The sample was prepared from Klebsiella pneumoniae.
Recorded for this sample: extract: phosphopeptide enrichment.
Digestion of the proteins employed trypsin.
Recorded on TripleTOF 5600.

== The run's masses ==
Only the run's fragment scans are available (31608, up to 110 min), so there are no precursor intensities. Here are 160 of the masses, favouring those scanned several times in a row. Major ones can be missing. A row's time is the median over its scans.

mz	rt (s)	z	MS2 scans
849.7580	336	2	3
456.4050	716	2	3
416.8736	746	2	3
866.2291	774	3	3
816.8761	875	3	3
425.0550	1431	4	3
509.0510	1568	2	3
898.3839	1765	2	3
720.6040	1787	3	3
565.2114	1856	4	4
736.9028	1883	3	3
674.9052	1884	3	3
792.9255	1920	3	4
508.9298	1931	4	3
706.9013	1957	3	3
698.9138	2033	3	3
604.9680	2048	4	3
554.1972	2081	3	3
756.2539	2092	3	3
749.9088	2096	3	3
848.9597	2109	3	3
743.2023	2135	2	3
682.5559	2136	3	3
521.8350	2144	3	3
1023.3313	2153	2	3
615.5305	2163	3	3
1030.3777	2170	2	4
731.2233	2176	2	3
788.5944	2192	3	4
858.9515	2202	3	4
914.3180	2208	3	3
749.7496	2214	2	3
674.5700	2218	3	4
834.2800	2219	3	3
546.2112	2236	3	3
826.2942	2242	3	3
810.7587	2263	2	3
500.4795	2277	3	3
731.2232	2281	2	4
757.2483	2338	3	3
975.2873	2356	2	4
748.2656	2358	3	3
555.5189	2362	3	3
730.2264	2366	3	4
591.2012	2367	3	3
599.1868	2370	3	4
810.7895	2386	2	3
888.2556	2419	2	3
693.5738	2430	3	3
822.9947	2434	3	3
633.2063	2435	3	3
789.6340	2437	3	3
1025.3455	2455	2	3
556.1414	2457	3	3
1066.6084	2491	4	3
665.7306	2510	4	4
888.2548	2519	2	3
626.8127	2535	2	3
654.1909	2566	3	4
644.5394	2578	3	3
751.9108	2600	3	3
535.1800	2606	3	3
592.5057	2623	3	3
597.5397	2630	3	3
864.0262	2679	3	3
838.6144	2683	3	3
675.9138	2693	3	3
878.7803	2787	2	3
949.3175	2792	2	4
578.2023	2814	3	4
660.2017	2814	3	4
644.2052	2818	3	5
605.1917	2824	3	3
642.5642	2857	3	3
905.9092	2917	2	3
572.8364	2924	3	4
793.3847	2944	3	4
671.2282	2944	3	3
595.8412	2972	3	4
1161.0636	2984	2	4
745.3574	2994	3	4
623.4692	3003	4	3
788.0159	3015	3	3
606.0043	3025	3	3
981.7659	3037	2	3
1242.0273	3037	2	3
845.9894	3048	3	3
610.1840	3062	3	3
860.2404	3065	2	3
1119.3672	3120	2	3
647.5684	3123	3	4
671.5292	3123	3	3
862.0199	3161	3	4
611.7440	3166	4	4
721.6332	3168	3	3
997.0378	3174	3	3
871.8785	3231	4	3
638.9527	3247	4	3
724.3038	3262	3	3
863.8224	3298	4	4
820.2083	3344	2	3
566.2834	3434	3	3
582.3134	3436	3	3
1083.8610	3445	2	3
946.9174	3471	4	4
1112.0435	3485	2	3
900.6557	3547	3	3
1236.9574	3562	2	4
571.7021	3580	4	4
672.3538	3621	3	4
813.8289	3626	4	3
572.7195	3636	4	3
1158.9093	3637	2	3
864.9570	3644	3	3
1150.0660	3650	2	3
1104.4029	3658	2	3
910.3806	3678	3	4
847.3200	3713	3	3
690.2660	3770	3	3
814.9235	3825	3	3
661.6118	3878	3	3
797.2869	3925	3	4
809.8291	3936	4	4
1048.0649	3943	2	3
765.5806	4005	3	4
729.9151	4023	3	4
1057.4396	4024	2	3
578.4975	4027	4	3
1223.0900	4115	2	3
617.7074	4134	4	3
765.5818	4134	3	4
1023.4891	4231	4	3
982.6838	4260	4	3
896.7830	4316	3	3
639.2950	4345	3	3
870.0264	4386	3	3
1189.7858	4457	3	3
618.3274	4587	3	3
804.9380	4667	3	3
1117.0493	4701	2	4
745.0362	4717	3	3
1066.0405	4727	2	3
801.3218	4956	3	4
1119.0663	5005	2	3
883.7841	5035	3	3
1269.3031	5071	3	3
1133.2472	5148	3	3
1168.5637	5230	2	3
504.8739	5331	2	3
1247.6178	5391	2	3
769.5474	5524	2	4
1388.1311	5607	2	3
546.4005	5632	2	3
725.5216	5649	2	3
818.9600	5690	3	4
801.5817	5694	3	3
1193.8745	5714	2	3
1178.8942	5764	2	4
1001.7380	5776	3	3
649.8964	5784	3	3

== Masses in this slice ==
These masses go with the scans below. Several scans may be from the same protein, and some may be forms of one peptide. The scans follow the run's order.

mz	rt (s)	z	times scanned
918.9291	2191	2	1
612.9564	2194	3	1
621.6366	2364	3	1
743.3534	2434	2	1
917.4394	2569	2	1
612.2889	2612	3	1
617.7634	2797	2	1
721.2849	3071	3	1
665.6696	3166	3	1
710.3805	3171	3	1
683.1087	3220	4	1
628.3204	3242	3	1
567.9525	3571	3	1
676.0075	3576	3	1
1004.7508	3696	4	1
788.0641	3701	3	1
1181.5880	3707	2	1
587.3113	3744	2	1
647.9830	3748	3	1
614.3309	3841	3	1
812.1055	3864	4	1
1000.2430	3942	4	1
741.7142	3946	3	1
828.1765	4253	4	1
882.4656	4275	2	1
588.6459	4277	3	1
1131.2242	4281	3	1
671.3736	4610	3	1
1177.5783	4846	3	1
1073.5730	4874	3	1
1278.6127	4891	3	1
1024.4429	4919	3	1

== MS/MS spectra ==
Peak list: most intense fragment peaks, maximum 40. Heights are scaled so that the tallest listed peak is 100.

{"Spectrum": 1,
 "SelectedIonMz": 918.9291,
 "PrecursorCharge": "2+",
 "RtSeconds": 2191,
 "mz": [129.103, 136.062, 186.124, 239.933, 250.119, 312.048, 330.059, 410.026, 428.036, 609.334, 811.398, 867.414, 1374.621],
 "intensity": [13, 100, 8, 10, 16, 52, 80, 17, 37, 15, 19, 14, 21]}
Ion assignments:
y5: 609.334
y7: 811.398
y12: 1374.621
a2: 250.119
Interpretation: NYGKPDHVDSDISFSR
Estimated confidence: weak, 60%

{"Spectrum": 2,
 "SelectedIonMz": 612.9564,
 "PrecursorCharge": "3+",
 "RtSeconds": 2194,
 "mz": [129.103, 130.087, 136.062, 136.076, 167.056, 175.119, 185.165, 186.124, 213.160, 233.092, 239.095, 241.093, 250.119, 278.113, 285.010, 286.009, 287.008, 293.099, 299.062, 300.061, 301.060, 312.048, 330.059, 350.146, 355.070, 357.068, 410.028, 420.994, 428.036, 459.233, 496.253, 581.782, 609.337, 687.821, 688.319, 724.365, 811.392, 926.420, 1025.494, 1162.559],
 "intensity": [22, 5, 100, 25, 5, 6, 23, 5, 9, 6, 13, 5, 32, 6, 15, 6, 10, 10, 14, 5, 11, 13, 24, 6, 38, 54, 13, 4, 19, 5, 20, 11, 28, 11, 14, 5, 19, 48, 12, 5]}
Ion assignments:
y1: 175.119
y4: 496.253
y5: 609.337
y6: 724.365
y7: 811.392
y8: 926.420
y9: 1025.494
y10: 1162.559
y10(2+): 581.782
y12(2+): 687.821
b2: 278.113
a2: 250.119
PDH internal: 350.146
immonium Y: 136.076
y12(2+)+i: 688.319
Interpretation: NYGKPDHVDSDISFSR
Estimated confidence: very strong, 99%

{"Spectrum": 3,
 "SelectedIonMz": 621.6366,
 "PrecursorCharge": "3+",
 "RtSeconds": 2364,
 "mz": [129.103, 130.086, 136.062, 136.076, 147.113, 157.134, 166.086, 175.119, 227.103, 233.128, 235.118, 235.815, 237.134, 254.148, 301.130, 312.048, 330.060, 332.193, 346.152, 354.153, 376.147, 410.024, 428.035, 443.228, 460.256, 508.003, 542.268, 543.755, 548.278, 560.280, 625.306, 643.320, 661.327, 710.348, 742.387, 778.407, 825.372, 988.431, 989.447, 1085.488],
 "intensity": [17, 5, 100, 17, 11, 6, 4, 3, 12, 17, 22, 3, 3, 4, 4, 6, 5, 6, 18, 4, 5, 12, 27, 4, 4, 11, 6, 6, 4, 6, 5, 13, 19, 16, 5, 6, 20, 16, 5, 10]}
Ion assignments:
y1: 147.113
y3: 332.193
y4: 460.256
y6: 710.348
y7: 825.372
y8: 988.431
y9: 1085.488
b2: 235.118
b7: 778.407
y1-H2O: 129.103
y1-NH3: 130.086
y4-NH3: 443.228
b3-H2O: 346.152
b5-H2O: 560.280
b6-H2O: 661.327
PYD internal: 376.147
immonium Y: 136.076
Interpretation: HPEITTVPYDSYQNAK
Estimated confidence: very strong, 99%

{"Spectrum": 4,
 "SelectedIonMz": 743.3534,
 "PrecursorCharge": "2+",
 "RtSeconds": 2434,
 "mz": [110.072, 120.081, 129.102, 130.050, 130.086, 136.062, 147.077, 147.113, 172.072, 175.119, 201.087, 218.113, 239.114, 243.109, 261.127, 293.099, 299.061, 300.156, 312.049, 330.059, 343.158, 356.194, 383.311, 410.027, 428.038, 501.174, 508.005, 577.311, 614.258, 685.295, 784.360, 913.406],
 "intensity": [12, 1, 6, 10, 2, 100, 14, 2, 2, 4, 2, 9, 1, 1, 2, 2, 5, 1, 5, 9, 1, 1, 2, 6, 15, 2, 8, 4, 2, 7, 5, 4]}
Ion assignments:
y1: 147.077
y2: 218.113
b2: 239.114
b4: 501.174
b5: 614.258
b6: 685.295
b7: 784.360
b8: 913.406
y1-NH3: 130.050
y2-NH3: 201.087
AGN internal: 243.109
DIA internal: 300.156
AGNL internal: 356.194
immonium H: 110.072
Interpretation: HTM[Oxidation]DIAVEAGNLAQ
Estimated confidence: very strong, 99%

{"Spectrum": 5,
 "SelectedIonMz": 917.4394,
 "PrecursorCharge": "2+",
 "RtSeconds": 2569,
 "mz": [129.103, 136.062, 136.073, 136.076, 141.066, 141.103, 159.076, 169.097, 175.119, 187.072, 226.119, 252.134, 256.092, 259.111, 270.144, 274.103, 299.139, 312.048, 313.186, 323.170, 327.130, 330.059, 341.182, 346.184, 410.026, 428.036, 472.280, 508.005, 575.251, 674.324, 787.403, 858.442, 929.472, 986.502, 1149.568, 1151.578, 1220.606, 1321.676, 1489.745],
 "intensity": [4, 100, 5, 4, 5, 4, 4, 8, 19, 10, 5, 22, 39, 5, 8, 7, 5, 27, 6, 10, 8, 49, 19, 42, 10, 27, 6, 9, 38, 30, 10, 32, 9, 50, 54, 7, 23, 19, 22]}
Ion assignments:
y1: 175.119
y3: 346.184
y6: 575.251
y7: 674.324
y8: 787.403
y9: 858.442
y10: 929.472
y11: 986.502
y12: 1149.568
y13: 1220.606
y16: 1489.745
b2: 187.072
b3: 274.103
b3-H2O: 256.092
b4-H2O: 327.130
a2: 159.076
AP-CO internal: 141.103
AP internal: 169.097
PAT-H2O internal: 252.134
PAT internal: 270.144
GAAI internal: 313.186
APAT internal: 341.182
immonium Y: 136.076
Interpretation: GESAPATAYGAAIVGGDNGR
Estimated confidence: very strong, 99%

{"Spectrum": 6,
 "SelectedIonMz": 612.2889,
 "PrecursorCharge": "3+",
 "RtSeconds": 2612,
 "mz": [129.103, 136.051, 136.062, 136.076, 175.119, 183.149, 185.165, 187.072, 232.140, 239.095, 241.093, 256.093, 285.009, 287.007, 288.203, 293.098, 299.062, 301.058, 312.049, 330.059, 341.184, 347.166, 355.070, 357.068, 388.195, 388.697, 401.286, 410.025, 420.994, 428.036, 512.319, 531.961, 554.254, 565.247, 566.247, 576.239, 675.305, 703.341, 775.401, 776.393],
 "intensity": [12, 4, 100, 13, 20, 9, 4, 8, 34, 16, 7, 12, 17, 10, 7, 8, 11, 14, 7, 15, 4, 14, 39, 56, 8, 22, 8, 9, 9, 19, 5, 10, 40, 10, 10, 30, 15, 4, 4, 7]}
Against scan 5, this peptide measures about 0.98 Da heavier. The peaks in common include that scan's b2 and y1. Moved by the same mass: that scan's y3 to 347.166, y6 to 576.239, y7 to 675.305.
Ion assignments:
y1: 175.119
y2: 232.140
y3: 347.166
y6: 576.239
y7: 675.305
b2: 187.072
b3-H2O: 256.093
APAT internal: 341.184
immonium Y: 136.076
Interpretation: GESAPATAYGAAIVGGDN[Deamidated]GR
Estimated confidence: strong, 90%

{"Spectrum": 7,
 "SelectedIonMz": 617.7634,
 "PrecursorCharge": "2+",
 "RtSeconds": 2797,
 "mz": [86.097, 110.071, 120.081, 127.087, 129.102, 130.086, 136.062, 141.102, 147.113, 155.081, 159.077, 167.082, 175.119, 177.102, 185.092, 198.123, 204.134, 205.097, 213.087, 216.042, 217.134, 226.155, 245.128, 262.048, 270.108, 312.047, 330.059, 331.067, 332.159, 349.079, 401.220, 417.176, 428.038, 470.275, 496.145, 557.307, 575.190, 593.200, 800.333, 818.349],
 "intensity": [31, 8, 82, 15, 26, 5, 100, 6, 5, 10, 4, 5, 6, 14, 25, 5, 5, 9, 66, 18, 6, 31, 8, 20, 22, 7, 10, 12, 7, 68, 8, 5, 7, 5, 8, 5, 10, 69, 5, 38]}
Ion assignments:
y1: 262.048
y2: 349.079
y3: 496.145
y4: 593.200
y6: 818.349
b2: 205.097
b4: 417.176
y2-H2O: 331.067
y4-H2O: 575.190
y6-H2O: 800.333
a2: 177.102
GP-CO internal: 127.087
GP internal: 155.081
PD-CO internal: 185.092
PD internal: 213.087
PF-CO internal: 217.134
PK internal: 226.155
PF internal: 245.128
GPD internal: 270.108
PFS internal: 332.159
PKPF internal: 470.275
PKPFS internal: 557.307
immonium F: 120.081
immonium Y(ph): 216.042
Interpretation: FGPDPKPFSY[Phospho]
Estimated confidence: very strong, 99%

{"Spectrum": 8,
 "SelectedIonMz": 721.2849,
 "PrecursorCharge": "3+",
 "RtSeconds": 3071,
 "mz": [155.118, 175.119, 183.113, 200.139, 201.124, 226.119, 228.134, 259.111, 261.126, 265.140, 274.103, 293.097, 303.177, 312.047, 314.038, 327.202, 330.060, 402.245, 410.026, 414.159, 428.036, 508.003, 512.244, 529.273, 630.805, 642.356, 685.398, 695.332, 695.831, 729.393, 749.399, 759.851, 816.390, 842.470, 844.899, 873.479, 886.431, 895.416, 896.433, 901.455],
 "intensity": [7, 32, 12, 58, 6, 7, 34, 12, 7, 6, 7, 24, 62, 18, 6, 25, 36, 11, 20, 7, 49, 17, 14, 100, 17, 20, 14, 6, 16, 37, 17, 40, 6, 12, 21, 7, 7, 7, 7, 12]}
Ion assignments: no ion series assigned
Interpretation: not identified

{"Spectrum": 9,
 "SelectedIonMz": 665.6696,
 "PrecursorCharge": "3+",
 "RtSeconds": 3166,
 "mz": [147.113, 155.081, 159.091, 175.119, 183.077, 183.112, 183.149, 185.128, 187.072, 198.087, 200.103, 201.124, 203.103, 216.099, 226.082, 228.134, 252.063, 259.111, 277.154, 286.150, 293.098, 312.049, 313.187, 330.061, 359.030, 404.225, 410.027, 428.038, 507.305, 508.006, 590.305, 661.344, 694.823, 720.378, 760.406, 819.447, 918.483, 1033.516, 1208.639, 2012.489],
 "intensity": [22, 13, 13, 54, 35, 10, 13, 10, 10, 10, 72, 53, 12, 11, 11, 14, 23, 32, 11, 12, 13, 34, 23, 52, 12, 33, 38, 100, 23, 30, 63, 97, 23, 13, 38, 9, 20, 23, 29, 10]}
Ion assignments:
y1: 175.119
y3: 404.225
y4: 590.305
y5: 661.344
y6: 760.406
y8: 918.483
y9: 1033.516
b2: 200.103
b3: 313.187
b2-NH3: 183.077
TV-H2O internal: 183.112
AL internal: 185.128
NT-H2O internal: 198.087
TV internal: 201.124
NT internal: 216.099
LN internal: 228.134
LY internal: 277.154
immonium W: 159.091
Interpretation: AQLYALNTSDGTVAWQTR
Estimated confidence: very strong, 99%

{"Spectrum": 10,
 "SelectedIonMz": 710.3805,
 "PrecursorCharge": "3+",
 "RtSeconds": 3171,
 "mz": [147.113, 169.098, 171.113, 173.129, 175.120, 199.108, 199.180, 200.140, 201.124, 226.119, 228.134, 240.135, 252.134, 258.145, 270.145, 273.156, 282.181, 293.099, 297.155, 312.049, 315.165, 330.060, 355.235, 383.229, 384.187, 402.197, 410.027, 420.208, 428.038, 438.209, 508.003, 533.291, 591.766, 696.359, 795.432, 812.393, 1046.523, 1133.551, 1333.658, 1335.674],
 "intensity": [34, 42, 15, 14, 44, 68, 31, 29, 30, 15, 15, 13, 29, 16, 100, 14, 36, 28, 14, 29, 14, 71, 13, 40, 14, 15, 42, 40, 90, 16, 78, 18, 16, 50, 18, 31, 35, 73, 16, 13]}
Ion assignments:
y1: 147.113
y4: 420.208
y5: 533.291
y6: 696.359
y7: 795.432
y10: 1046.523
y11: 1133.551
y13: 1333.658
b2: 199.108
b3: 270.145
b4: 383.229
y2-H2O: 258.145
y4-H2O: 402.197
b3-H2O: 252.134
a2: 171.113
a4: 355.235
PA internal: 169.098
LS-CO internal: 173.129
LS internal: 201.124
PAL internal: 282.181
LSGG internal: 315.165
Interpretation: TPALLSGGVTVSGGHVYIGSEK
Estimated confidence: very strong, 99%

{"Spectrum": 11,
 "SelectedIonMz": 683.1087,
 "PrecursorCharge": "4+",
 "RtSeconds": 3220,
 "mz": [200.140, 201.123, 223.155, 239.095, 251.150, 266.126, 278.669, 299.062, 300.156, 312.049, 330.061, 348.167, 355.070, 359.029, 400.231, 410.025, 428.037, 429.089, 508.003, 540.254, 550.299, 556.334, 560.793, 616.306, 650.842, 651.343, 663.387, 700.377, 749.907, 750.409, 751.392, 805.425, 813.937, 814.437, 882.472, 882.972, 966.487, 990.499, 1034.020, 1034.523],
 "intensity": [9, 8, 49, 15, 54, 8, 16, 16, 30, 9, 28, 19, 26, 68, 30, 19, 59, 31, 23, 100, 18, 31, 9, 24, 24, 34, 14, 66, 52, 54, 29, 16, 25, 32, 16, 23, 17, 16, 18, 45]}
Ion assignments:
y4: 400.231
y5: 556.334
y5(2+): 278.669
y12(2+): 650.842
y13(2+): 700.377
y14(2+): 749.907
y15(2+): 813.937
y16(2+): 882.472
y18(2+): 990.499
y19(2+): 1034.020
b2: 251.150
b5: 550.299
b6: 663.387
b7: 750.409
b9: 966.487
b11(2+): 616.306
y7-NH3: 751.392
y15-NH3(2+): 805.425
b3-H2O: 348.167
a2: 223.155
LS internal: 201.123
HQ internal: 266.126
LDA internal: 300.156
y12(2+)+i: 651.343
y15(2+)+i: 814.437
y16(2+)+i: 882.972
Interpretation: HLDALLSSEHQVVGVFTQPDRPAGR
Estimated confidence: strong, 90%

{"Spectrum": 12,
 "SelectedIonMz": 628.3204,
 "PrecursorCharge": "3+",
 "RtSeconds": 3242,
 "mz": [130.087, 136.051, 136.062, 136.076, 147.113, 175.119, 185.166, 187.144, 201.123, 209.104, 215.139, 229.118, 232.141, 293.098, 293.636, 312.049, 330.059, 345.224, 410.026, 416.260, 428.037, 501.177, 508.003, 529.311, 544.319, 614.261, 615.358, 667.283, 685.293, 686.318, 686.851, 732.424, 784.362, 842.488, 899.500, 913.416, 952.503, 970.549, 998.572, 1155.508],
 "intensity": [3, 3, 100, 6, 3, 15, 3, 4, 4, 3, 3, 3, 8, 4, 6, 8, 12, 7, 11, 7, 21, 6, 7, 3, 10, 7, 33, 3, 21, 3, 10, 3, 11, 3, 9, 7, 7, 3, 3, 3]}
Compared with scan 4, this peptide measures about 397.25 Da heavier. Shared peaks include scan 4's b4, b5, b6, b7 and b8. Shifted by that mass: that scan's y1 to 544.319 (y5 here), y2 to 615.358 (y6 here).
Ion assignments:
y1: 175.119
y2: 232.141
y3: 345.224
y4: 416.260
y5: 544.319
y6: 615.358
y8: 842.488
y9: 899.500
y10: 970.549
b4: 501.177
b5: 614.261
b6: 685.293
b7: 784.362
b8: 913.416
b11: 1155.508
b6-H2O: 667.283
Interpretation: HTM[Oxidation]DIAVEAGNLAQAIGR
Estimated confidence: very strong, 99%

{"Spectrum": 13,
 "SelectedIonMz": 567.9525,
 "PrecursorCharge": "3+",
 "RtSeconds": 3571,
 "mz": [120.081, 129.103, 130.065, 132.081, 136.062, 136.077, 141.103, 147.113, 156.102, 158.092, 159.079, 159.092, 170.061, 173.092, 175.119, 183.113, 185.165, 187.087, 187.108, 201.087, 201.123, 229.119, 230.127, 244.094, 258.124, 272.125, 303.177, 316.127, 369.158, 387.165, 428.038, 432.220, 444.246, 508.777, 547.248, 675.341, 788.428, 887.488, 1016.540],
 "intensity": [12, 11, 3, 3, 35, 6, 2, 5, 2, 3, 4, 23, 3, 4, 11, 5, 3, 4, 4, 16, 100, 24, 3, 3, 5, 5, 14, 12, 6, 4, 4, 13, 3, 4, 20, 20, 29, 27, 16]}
Ion assignments:
y1: 175.119
y2: 303.177
y3: 432.220
y4: 547.248
y5: 675.341
y6: 788.428
y7: 887.488
y7(2+): 444.246
y8: 1016.540
y8(2+): 508.777
b2: 229.119
y1-NH3: 158.092
a2: 201.123
AE-CO internal: 173.092
AE internal: 201.087
AW-CO internal: 230.127
AW internal: 258.124
AEA internal: 272.125
WE internal: 316.127
EAW-H2O internal: 369.158
EAW internal: 387.165
immonium W: 159.092
Interpretation: DLAEAWEVLKDEQR
Estimated confidence: very strong, 99%

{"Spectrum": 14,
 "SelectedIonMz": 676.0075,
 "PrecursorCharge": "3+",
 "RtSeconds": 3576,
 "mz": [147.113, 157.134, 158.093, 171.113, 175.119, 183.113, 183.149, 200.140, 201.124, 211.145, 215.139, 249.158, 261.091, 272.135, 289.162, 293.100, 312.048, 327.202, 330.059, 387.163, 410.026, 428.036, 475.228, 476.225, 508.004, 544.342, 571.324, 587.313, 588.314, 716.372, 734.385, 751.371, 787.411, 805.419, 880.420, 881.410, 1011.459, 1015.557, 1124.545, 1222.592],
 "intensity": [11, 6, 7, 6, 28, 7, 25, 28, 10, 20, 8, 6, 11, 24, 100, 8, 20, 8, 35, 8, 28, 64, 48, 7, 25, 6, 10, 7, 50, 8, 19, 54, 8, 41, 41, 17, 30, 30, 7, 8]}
Ion assignments:
y1: 175.119
y2: 289.162
y4: 475.228
y5: 588.314
y6: 751.371
y7: 880.420
y8: 1011.459
y9: 1124.545
b5: 571.324
b6: 734.385
b7: 805.419
b9: 1015.557
y1-NH3: 158.093
y2-NH3: 272.135
y3-NH3: 387.163
b6-H2O: 716.372
b7-H2O: 787.411
PL-CO internal: 183.149
PL internal: 211.145
ME internal: 261.091
Interpretation: KQQSVYAPLMEYIADNR
Estimated confidence: very strong, 99%

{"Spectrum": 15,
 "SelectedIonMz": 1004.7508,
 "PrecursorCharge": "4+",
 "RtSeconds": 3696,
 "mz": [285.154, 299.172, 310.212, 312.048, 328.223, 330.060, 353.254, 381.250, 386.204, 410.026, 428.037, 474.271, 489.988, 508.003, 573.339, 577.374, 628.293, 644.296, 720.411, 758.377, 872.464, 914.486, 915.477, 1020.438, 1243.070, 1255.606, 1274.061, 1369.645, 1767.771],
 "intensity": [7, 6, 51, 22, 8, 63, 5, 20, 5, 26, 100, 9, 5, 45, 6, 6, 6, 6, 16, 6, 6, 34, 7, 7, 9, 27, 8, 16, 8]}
Ion assignments:
y4: 474.271
y5: 573.339
y6: 720.411
y8: 914.486
y11: 1255.606
y12: 1369.645
y22(2+): 1274.061
b3: 328.223
y3-NH3: 386.204
b3-H2O: 310.212
b4-H2O: 381.250
b6-H2O: 577.374
GNL internal: 285.154
VAQ internal: 299.172
Interpretation: LLTAPVLYNGNLVVGDSEGYM[Oxidation]HWVNPEDGHFVAQQK via the M+2 peak
Estimated confidence: weak, 45%
Other candidates: LLTAPVLYN[Deamidated]GNLVVGDSEGYM[Oxidation]HWVNPEDGHFVAQQK via the M+1 peak (very weak, 10%)
The 1 Da shift has two readings: isotope or deamidation.

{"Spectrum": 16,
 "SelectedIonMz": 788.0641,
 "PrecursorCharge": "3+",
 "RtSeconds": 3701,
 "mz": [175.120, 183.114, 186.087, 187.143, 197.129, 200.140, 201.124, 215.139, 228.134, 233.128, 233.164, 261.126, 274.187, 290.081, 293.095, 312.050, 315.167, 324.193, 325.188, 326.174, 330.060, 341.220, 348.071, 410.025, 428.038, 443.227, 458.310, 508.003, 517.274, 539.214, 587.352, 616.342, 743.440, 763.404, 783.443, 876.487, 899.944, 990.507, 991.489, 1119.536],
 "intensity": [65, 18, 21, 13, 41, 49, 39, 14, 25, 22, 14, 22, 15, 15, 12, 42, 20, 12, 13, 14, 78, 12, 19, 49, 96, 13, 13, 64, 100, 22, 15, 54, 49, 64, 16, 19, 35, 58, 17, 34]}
Ion assignments:
y5: 517.274
y6: 616.342
y7: 763.404
y8: 876.487
b2: 228.134
b3: 341.220
y3-NH3: 315.167
y4-NH3: 443.227
b3-NH3: 324.193
a2: 200.140
PYYD internal: 539.214
Interpretation: QVLFSTPYYDNSALFVGQQGK
Estimated confidence: strong, 90%

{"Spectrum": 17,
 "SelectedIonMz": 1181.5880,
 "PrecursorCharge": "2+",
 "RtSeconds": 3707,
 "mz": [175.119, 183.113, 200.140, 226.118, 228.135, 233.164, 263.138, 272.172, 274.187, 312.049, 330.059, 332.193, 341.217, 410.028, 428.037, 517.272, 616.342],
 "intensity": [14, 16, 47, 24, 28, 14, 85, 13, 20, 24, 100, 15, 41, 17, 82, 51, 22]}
The same neutral mass as scan 16, in a different charge state and at about the same time. The peaks in common include that scan's b2, b3, y5 and y6.
Ion assignments:
y3: 332.193
y5: 517.272
y6: 616.342
b2: 228.135
b3: 341.217
a2: 200.140
Interpretation: QVLFSTPYYDNSALFVGQQGK
Estimated confidence: strong, 90%

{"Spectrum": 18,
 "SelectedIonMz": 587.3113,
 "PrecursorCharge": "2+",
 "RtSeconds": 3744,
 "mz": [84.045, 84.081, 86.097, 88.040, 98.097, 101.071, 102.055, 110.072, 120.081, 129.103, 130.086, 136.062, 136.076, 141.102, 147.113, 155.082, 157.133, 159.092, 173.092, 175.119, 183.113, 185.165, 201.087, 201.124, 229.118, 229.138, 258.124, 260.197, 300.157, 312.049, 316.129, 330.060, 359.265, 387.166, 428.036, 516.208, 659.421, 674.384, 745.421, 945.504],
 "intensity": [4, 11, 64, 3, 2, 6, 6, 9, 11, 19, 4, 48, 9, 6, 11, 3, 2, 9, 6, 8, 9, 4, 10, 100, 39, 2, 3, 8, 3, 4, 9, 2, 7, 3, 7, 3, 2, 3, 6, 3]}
Compared with scan 13, this peptide measures about 528.23 Da lighter. The peaks in common include scan 13's b2. Shifted by that mass: scan 13's y5 to 147.113 (y1 here), y6 to 260.197 (y2 here), y7 to 359.265 (y3 here).
Ion assignments:
y1: 147.113
y2: 260.197
y3: 359.265
y5: 674.384
y6: 745.421
y8: 945.504
b2: 229.118
b3: 300.157
y1-H2O: 129.103
y1-NH3: 130.086
a1: 88.040
a2: 201.124
AE-CO internal: 173.092
AE internal: 201.087
AW internal: 258.124
WE internal: 316.129
EAW internal: 387.166
EAWE internal: 516.208
immonium E-H2O: 84.045
immonium K-NH3: 84.081
immonium L/I: 86.097
immonium E: 102.055
immonium W: 159.092
Interpretation: DLAEAWEVLK
Estimated confidence: very strong, 99%

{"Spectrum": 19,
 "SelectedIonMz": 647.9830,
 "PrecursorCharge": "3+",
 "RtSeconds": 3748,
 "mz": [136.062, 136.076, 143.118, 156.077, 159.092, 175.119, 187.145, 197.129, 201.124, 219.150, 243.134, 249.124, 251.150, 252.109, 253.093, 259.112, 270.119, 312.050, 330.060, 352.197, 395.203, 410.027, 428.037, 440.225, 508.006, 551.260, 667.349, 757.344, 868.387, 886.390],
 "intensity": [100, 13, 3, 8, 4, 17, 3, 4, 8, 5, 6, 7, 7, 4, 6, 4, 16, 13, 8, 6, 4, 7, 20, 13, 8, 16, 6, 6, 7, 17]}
Ion assignments:
y1: 156.077
y2: 270.119
y4: 440.225
y6: 667.349
b2: 251.150
b3: 352.197
b6: 757.344
b7: 886.390
y2-H2O: 252.109
y2-NH3: 253.093
y5-NH3: 551.260
b7-H2O: 868.387
Interpretation: IHTFEEEIEFVQGLNH
Estimated confidence: very strong, 99%

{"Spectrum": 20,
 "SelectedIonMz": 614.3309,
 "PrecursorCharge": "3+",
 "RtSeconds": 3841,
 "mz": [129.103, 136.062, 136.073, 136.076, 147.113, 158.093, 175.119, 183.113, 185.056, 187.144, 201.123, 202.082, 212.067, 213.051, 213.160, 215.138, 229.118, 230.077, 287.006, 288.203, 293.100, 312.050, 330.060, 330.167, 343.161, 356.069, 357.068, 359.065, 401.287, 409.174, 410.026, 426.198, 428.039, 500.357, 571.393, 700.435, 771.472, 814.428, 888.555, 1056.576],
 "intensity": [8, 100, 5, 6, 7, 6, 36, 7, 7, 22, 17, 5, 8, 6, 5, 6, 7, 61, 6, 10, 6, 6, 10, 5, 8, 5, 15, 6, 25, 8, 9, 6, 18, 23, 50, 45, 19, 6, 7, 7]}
Ion assignments:
y1: 175.119
y2: 288.203
y3: 401.287
y4: 500.357
y5: 571.393
y6: 700.435
y7: 771.472
y10: 1056.576
b2: 230.077
b3: 343.161
y1-NH3: 158.093
b2-H2O: 212.067
b2-NH3: 213.051
b4-H2O: 426.198
a2: 202.082
IT-CO internal: 187.144
LD-CO internal: 201.123
VI internal: 213.160
IT internal: 215.138
LD internal: 229.118
TLD internal: 330.167
Interpretation: DNITLDLGNNAEAVILR
Estimated confidence: very strong, 99%

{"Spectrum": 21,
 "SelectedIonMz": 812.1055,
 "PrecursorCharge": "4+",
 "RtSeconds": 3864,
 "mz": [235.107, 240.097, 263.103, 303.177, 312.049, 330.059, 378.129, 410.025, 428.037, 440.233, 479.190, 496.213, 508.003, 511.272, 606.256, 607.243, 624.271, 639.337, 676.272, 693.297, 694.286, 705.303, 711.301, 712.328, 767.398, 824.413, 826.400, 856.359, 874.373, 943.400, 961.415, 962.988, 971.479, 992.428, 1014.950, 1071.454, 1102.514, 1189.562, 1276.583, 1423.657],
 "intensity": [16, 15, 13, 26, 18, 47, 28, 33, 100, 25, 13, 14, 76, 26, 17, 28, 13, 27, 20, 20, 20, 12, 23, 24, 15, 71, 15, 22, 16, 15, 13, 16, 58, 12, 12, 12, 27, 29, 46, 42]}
Ion assignments:
y2: 303.177
y3: 440.233
y4: 511.272
y5: 639.337
y6: 767.398
y7: 824.413
y8: 971.479
y9: 1102.514
y10: 1189.562
y11: 1276.583
y12: 1423.657
y12(2+): 712.328
y14(2+): 826.400
y17(2+): 1014.950
b4: 496.213
b5: 624.271
b6: 711.301
b7: 874.373
b8: 961.415
b4-NH3: 479.190
b4-NH3(2+): 240.097
b5-H2O: 606.256
b5-NH3: 607.243
b6-H2O: 693.297
b6-NH3: 694.286
b7-H2O: 856.359
b8-H2O: 943.400
b9-H2O: 1071.454
FS internal: 235.107
DF internal: 263.103
DFD internal: 378.129
Interpretation: QTHEQSYSQQDFDDIFSSMFGQQAHQR
Estimated confidence: very strong, 99%

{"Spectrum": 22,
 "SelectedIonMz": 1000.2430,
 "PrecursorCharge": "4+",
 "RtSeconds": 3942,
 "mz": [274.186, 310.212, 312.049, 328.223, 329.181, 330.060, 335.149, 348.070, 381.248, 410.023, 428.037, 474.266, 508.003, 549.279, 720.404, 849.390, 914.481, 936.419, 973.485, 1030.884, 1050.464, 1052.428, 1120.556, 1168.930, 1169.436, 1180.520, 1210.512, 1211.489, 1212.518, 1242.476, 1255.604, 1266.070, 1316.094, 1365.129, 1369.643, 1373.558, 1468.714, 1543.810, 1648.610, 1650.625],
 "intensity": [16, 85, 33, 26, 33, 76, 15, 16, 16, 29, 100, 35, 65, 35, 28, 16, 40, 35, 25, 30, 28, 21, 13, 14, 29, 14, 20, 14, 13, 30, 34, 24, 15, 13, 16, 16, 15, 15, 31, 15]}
Ion assignments:
y4: 474.266
y6: 720.404
y8: 914.481
y11: 1255.604
y12: 1369.643
y13: 1468.714
y22(2+): 1266.070
y24(2+): 1365.129
b3: 328.223
b3-H2O: 310.212
b4-H2O: 381.248
Interpretation: LLTAPVLYNGNLVVGDSEGYMHWVNPEDGHFVAQQK
Estimated confidence: strong, 90%
Looks chimeric with: ASVAWFFEGC[Carbamidomethyl]GHC[Carbamidomethyl]DYC[Carbamidomethyl]NSGNETLC[Carbamidomethyl]R/3 at m/z 999.73, with b4 329.181, y2 335.149, y4 549.279, y7 849.390, y8 936.419, y9 1050.464, b11 1212.518, y11 1373.558, y13 1648.610

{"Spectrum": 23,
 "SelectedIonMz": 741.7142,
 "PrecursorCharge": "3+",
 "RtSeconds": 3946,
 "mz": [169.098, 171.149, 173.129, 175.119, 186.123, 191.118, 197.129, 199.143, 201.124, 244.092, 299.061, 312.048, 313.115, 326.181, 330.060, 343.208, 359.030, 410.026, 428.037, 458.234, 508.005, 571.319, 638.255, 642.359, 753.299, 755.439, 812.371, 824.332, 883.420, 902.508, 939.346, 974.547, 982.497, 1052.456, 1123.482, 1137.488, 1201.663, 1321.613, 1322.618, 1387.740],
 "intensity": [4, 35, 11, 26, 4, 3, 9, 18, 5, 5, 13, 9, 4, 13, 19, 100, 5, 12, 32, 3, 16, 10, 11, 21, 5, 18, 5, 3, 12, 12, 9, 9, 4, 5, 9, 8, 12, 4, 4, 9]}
Ion assignments:
y1: 175.119
y3: 343.208
y4: 458.234
y5: 571.319
y6: 642.359
y7: 755.439
y8: 902.508
y11: 1201.663
y12: 1387.740
b2: 199.143
b11: 1137.488
b13: 1321.613
y3-NH3: 326.181
a2: 171.149
PA internal: 169.098
DAG internal: 244.092
b13+i: 1322.618
Interpretation: VVADAGGEHWDIAFLAIDPAR
Estimated confidence: very strong, 99%

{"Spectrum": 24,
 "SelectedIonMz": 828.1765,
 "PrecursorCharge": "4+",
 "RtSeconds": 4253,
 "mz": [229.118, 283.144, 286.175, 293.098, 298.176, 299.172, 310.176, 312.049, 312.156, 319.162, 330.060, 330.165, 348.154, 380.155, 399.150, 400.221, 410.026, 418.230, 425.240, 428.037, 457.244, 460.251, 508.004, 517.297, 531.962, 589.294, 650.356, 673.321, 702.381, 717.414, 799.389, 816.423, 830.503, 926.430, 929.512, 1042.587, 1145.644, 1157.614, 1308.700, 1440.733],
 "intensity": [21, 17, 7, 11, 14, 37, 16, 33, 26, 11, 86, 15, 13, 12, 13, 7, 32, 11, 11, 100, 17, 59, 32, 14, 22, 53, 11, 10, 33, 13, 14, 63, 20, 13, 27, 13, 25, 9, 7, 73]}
Ion assignments:
y4: 460.251
y5: 589.294
y6: 702.381
y7: 816.423
y8: 929.512
y9: 1042.587
y10: 1157.614
y13: 1440.733
b3: 299.172
b4: 400.221
y7-NH3: 799.389
ALT internal: 286.175
ESL-H2O internal: 312.156
ESL internal: 330.165
PADD internal: 399.150
Interpretation: NALTTLALAQEESLGDNKPADDLLNLEGLDR
Estimated confidence: strong, 90%

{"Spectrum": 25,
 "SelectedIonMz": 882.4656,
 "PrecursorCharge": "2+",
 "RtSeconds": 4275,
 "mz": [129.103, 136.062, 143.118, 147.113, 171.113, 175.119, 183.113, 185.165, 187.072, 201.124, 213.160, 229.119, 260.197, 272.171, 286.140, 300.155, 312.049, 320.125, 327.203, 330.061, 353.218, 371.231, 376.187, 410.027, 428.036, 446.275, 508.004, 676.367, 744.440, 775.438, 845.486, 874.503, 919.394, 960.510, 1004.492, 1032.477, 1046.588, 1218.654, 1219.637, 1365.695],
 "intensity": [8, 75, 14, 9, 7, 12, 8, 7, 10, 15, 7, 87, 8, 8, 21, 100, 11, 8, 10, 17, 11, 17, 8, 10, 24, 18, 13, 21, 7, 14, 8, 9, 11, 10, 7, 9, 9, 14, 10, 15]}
Ion assignments:
y1: 147.113
y2: 260.197
y3: 446.275
y5: 676.367
y6: 775.438
y7: 874.503
y9: 1046.588
y12: 1365.695
b2: 229.119
b3: 300.155
y1-H2O: 129.103
a2: 201.124
AV-CO internal: 143.118
AV internal: 171.113
DA internal: 187.072
DAV internal: 286.140
FGD internal: 320.125
TAVV internal: 371.231
Interpretation: IDAVFGDTAVVTEWLK
Estimated confidence: very strong, 99%

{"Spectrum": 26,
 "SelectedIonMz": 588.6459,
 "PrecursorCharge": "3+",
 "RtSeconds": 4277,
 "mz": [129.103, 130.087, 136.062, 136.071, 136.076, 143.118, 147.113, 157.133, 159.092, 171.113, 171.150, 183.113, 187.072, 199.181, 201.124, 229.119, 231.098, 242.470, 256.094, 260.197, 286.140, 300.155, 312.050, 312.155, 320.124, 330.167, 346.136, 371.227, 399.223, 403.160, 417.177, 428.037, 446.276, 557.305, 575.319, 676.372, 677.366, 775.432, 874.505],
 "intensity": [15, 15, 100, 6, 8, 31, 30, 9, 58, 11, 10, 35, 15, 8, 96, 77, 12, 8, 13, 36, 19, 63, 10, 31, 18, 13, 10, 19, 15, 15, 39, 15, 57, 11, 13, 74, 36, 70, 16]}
The same neutral mass as scan 25, in a different charge state and at about the same time. The peaks in common include that scan's b2, b3, y1, y2, y3, y5, y6 and y7.
Ion assignments:
y1: 147.113
y2: 260.197
y3: 446.276
y4: 575.319
y5: 676.372
y6: 775.432
y7: 874.505
b2: 229.119
b3: 300.155
b4: 399.223
y1-H2O: 129.103
y1-NH3: 130.087
y4-H2O: 557.305
a2: 201.124
a4: 371.227
AV-CO internal: 143.118
AV internal: 171.113
DA internal: 187.072
TE internal: 231.098
DAV internal: 286.140
VTE-H2O internal: 312.155
FGD internal: 320.124
VTE internal: 330.167
TEW internal: 417.177
immonium W: 159.092
Interpretation: IDAVFGDTAVVTEWLK
Estimated confidence: very strong, 99%

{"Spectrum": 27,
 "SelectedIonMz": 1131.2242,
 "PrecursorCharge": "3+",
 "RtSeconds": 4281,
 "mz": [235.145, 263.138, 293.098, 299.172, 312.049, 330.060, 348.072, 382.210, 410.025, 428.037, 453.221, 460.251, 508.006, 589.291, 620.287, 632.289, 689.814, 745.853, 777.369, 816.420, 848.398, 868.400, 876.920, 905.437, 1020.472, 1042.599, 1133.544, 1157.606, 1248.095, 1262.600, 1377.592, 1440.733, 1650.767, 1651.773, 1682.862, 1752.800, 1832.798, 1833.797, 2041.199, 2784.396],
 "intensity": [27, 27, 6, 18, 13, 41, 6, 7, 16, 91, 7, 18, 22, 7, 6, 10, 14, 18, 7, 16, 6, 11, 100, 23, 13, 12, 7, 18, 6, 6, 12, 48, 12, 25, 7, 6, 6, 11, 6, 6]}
Ion assignments:
y4: 460.251
y5: 589.291
y7: 816.420
y9: 1042.599
y10: 1157.606
y13: 1440.733
y15: 1682.862
b3: 299.172
b4-H2O: 382.210
Interpretation: NALTTLALAQEES[Phospho]LGDNKPADDLLNLEGLDR via the M+2 peak
Estimated confidence: weak, 50%
Other candidates: NALTT[Phospho]LALAQEESLGDNKPADDLLNLEGLDR via the M+2 peak (very weak, 25%); NALT[Phospho]TLALAQEESLGDNKPADDLLNLEGLDR via the M+2 peak (very weak, 15%)
The doubt is over which residue is modified.

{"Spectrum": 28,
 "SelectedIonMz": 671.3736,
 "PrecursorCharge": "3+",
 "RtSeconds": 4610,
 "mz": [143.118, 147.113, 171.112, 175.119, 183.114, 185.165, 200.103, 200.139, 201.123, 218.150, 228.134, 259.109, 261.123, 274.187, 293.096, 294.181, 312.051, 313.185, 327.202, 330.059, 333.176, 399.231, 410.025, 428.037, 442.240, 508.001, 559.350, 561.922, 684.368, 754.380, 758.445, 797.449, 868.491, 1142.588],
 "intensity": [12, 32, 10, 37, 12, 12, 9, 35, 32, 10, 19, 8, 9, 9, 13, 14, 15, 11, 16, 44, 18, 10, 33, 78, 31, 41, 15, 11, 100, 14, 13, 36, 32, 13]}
Ion assignments:
y1: 147.113
y2: 218.150
y3: 333.176
y5: 559.350
y7: 758.445
b4: 442.240
b6: 684.368
b7: 797.449
b7(2+): 399.231
b8: 868.491
y2-H2O: 200.139
y2-NH3: 201.123
GL-CO internal: 143.118
GL internal: 171.112
AQ internal: 200.103
LAQ internal: 313.185
Interpretation: RGLDIELAASDLAQLLDAK
Estimated confidence: very strong, 99%

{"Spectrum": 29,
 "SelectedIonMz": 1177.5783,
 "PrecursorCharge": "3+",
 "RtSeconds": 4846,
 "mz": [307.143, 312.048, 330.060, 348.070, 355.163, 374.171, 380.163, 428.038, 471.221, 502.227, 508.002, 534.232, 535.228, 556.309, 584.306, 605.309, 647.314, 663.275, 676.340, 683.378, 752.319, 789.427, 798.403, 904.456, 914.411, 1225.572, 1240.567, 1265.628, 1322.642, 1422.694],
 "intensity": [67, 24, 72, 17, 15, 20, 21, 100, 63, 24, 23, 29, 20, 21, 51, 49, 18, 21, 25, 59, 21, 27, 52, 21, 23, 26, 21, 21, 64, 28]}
Ion assignments:
y2: 307.143
y5: 605.309
y6: 676.340
y7: 789.427
y8: 904.456
y11: 1265.628
y12: 1322.642
b11: 1240.567
b5-H2O: 502.227
b7-H2O: 752.319
PFE internal: 374.171
PPFE internal: 471.221
PPFEL internal: 584.306
PPFELV internal: 683.378
Interpretation: FATEASYPPFELVDANNQIVGFDVDLANALC[Carbamidomethyl]K via the M+2 peak
Estimated confidence: moderate, 80%

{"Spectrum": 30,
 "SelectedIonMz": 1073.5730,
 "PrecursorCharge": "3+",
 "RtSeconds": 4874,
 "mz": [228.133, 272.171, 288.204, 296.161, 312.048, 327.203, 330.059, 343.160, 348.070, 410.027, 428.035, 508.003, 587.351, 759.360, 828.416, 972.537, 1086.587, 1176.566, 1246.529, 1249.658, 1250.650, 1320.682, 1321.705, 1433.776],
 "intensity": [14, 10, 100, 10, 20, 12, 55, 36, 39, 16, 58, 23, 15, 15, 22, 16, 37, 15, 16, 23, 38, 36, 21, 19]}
Ion assignments:
y2: 288.204
y5: 587.351
y9: 972.537
y10: 1086.587
y11: 1249.658
y12: 1320.682
y13: 1433.776
b2: 228.133
b3: 343.160
b7: 759.360
Interpretation: LNDVDTTPIIVN[Deamidated]GVVYALAYNGNLTALDLR
Estimated confidence: moderate, 70%
Other candidates: LNDVDTTPIIVNGVVYALAYNGNLTALDLR via the M+1 peak (very weak, 15%)
The 1 Da shift has two readings: isotope or deamidation.

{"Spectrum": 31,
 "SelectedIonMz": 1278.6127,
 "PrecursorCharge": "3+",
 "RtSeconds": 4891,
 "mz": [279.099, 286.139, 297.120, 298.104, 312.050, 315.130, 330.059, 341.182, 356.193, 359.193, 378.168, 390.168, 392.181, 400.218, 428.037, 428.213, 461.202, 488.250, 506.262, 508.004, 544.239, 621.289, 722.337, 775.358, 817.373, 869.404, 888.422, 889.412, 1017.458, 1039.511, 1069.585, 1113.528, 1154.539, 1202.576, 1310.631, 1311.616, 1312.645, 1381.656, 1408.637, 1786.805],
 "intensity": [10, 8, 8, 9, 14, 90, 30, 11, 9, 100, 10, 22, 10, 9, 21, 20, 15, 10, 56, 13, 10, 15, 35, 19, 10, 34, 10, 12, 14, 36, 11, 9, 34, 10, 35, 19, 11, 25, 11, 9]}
Ion assignments:
y3: 359.193
y4: 506.262
y5: 621.289
y6: 722.337
y7: 869.404
y9: 1039.511
y10: 1154.539
y12: 1310.631
y13: 1381.656
b3: 315.130
b4: 428.213
b7: 817.373
b11: 1202.576
y3-H2O: 341.182
y4-H2O: 488.250
b3-H2O: 297.120
b3-NH3: 298.104
a4: 400.218
YD internal: 279.099
DGL internal: 286.139
NQL internal: 356.193
YDV internal: 378.168
PEY internal: 390.168
LYD internal: 392.181
PEYA internal: 461.202
Interpretation: ADQLPEYATNVNQLYDVLYNQAGVDGLFTDFPDK
Estimated confidence: strong, 90%

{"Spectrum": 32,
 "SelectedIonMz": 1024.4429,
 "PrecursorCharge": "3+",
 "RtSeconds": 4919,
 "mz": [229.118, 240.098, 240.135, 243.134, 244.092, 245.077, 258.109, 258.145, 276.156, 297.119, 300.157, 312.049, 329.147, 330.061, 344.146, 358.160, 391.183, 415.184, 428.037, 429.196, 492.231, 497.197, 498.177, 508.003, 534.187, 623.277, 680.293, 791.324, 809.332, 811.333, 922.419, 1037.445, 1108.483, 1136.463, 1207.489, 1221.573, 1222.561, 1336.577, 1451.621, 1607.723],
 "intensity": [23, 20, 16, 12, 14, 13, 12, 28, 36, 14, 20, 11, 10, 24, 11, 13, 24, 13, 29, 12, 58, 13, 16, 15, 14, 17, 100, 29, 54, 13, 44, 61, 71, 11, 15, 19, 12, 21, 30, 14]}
Ion assignments:
y2: 276.156
y3: 391.183
y4: 492.231
y5: 623.277
y6: 680.293
y7: 809.332
y8: 922.419
y9: 1037.445
y10: 1108.483
y11: 1221.573
y13: 1451.621
y15: 1607.723
b8: 1136.463
b9: 1207.489
y2-H2O: 258.145
y7-H2O: 791.324
DL internal: 229.118
EQ-H2O internal: 240.098
LE internal: 243.134
ED internal: 245.077
EQ internal: 258.109
DLA internal: 300.157
AEQ internal: 329.147
DDL internal: 344.146
LED internal: 358.160
DDLA internal: 415.184
EDLA internal: 429.196
Interpretation: GVC[Glutathione]TLEDLAEQGVDDLADIEGMTDEK
Estimated confidence: moderate, 80%

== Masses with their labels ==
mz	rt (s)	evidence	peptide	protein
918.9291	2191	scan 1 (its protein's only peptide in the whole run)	NYGKPDHVDSDISFSR (uncertain)	Inner membrane protein (A0A486D4T1), if the peptide is right (rests on one peptide)
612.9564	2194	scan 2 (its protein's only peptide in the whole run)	NYGKPDHVDSDISFSR	Inner membrane protein (A0A486D4T1) (rests on one peptide)
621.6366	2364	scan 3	HPEITTVPYDSYQNAK	artI
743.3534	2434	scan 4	HTM[Oxidation]DIAVEAGNLAQ	nusA
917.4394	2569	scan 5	GESAPATAYGAAIVGGDNGR	bamB
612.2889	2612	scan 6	GESAPATAYGAAIVGGDN[Deamidated]GR	bamB
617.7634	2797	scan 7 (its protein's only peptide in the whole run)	FGPDPKPFSY[Phospho]	DUF805 domain-containing protein (A0A927DZ96) (rests on one peptide)
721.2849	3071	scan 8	unknown	-
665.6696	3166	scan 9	AQLYALNTSDGTVAWQTR	bamB
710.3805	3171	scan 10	TPALLSGGVTVSGGHVYIGSEK	bamB
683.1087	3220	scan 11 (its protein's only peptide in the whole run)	HLDALLSSEHQVVGVFTQPDRPAGR	fmt (rests on one peptide)
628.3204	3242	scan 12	HTM[Oxidation]DIAVEAGNLAQAIGR	nusA
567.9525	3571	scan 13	DLAEAWEVLKDEQR	cbpA
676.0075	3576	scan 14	KQQSVYAPLMEYIADNR	yrbA
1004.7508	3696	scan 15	LLTAPVLYNGNLVVGDSEGYM[Oxidation]HWVNPEDGHFVAQQK via the M+2 peak (only a guess)	bamB, if the peptide is right
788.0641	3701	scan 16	QVLFSTPYYDNSALFVGQQGK	artI
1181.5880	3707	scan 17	QVLFSTPYYDNSALFVGQQGK	artI
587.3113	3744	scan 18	DLAEAWEVLK	cbpA
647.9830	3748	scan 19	IHTFEEEIEFVQGLNH	glycerophosphodiester phosphodiesterase (A0A422ZMM6)
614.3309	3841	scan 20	DNITLDLGNNAEAVILR	nusA
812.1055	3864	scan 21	QTHEQSYSQQDFDDIFSSMFGQQAHQR	cbpA
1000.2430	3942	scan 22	LLTAPVLYNGNLVVGDSEGYMHWVNPEDGHFVAQQK	bamB
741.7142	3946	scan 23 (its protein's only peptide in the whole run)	VVADAGGEHWDIAFLAIDPAR	ABC transporter substrate-binding protein (A0AAW8AEI5) (rests on one peptide)
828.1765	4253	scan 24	NALTTLALAQEESLGDNKPADDLLNLEGLDR	nusA
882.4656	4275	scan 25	IDAVFGDTAVVTEWLK	artI
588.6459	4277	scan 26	IDAVFGDTAVVTEWLK	artI
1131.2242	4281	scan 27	NALTTLALAQEES[Phospho]LGDNKPADDLLNLEGLDR via the M+2 peak (site uncertain)	nusA
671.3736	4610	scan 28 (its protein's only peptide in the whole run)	RGLDIELAASDLAQLLDAK	YbaK family protein (A0A2X3BXB9) (rests on one peptide)
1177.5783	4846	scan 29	FATEASYPPFELVDANNQIVGFDVDLANALC[Carbamidomethyl]K via the M+2 peak (uncertain)	artI, if the peptide is right
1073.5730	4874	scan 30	LNDVDTTPIIVN[Deamidated]GVVYALAYNGNLTALDLR (uncertain)	bamB
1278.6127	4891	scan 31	ADQLPEYATNVNQLYDVLYNQAGVDGLFTDFPDK	glycerophosphodiester phosphodiesterase (A0A422ZMM6)
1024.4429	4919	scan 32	GVC[Glutathione]TLEDLAEQGVDDLADIEGMTDEK (uncertain)	nusA, if the peptide is right

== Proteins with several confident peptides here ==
- Scans 3, 16, 17, 25 and 26: 3 peptides of Arginine ABC transporter substrate-binding protein (artI, A0AB74GRN7). These scans cover residues 104-124, 152-167 and 175-190 of its 250 residues. Scan 29 may belong here too.
- Scans 4, 12, 20, 24 and 27: 4 peptides of Transcription termination/antitermination protein NusA (nusA, A0A0W8AWW9). These scans cover residues 148-164, 303-320 and 412-442 of its 495 residues. Scan 32 may belong here too.
- Scans 5, 6, 9, 10, 22 and 30: 5 peptides of Outer membrane protein assembly factor BamB (bamB, A0AB73W887). These scans cover residues 107-146, 196-215, 244-273 and 326-361 of its 397 residues. Scan 15 may belong here too.
- Scans 13, 18 and 21: 3 peptides of Curved DNA-binding protein (cbpA, A0AAP6NY53). These scans cover residues 48-61 and 82-108 of its 305 residues.
- Scans 19 and 31: 2 peptides of glycerophosphodiester phosphodiesterase (B5L96_28115, A0A422ZMM6). These scans cover residues 142-157 and 314-347 of its 356 residues.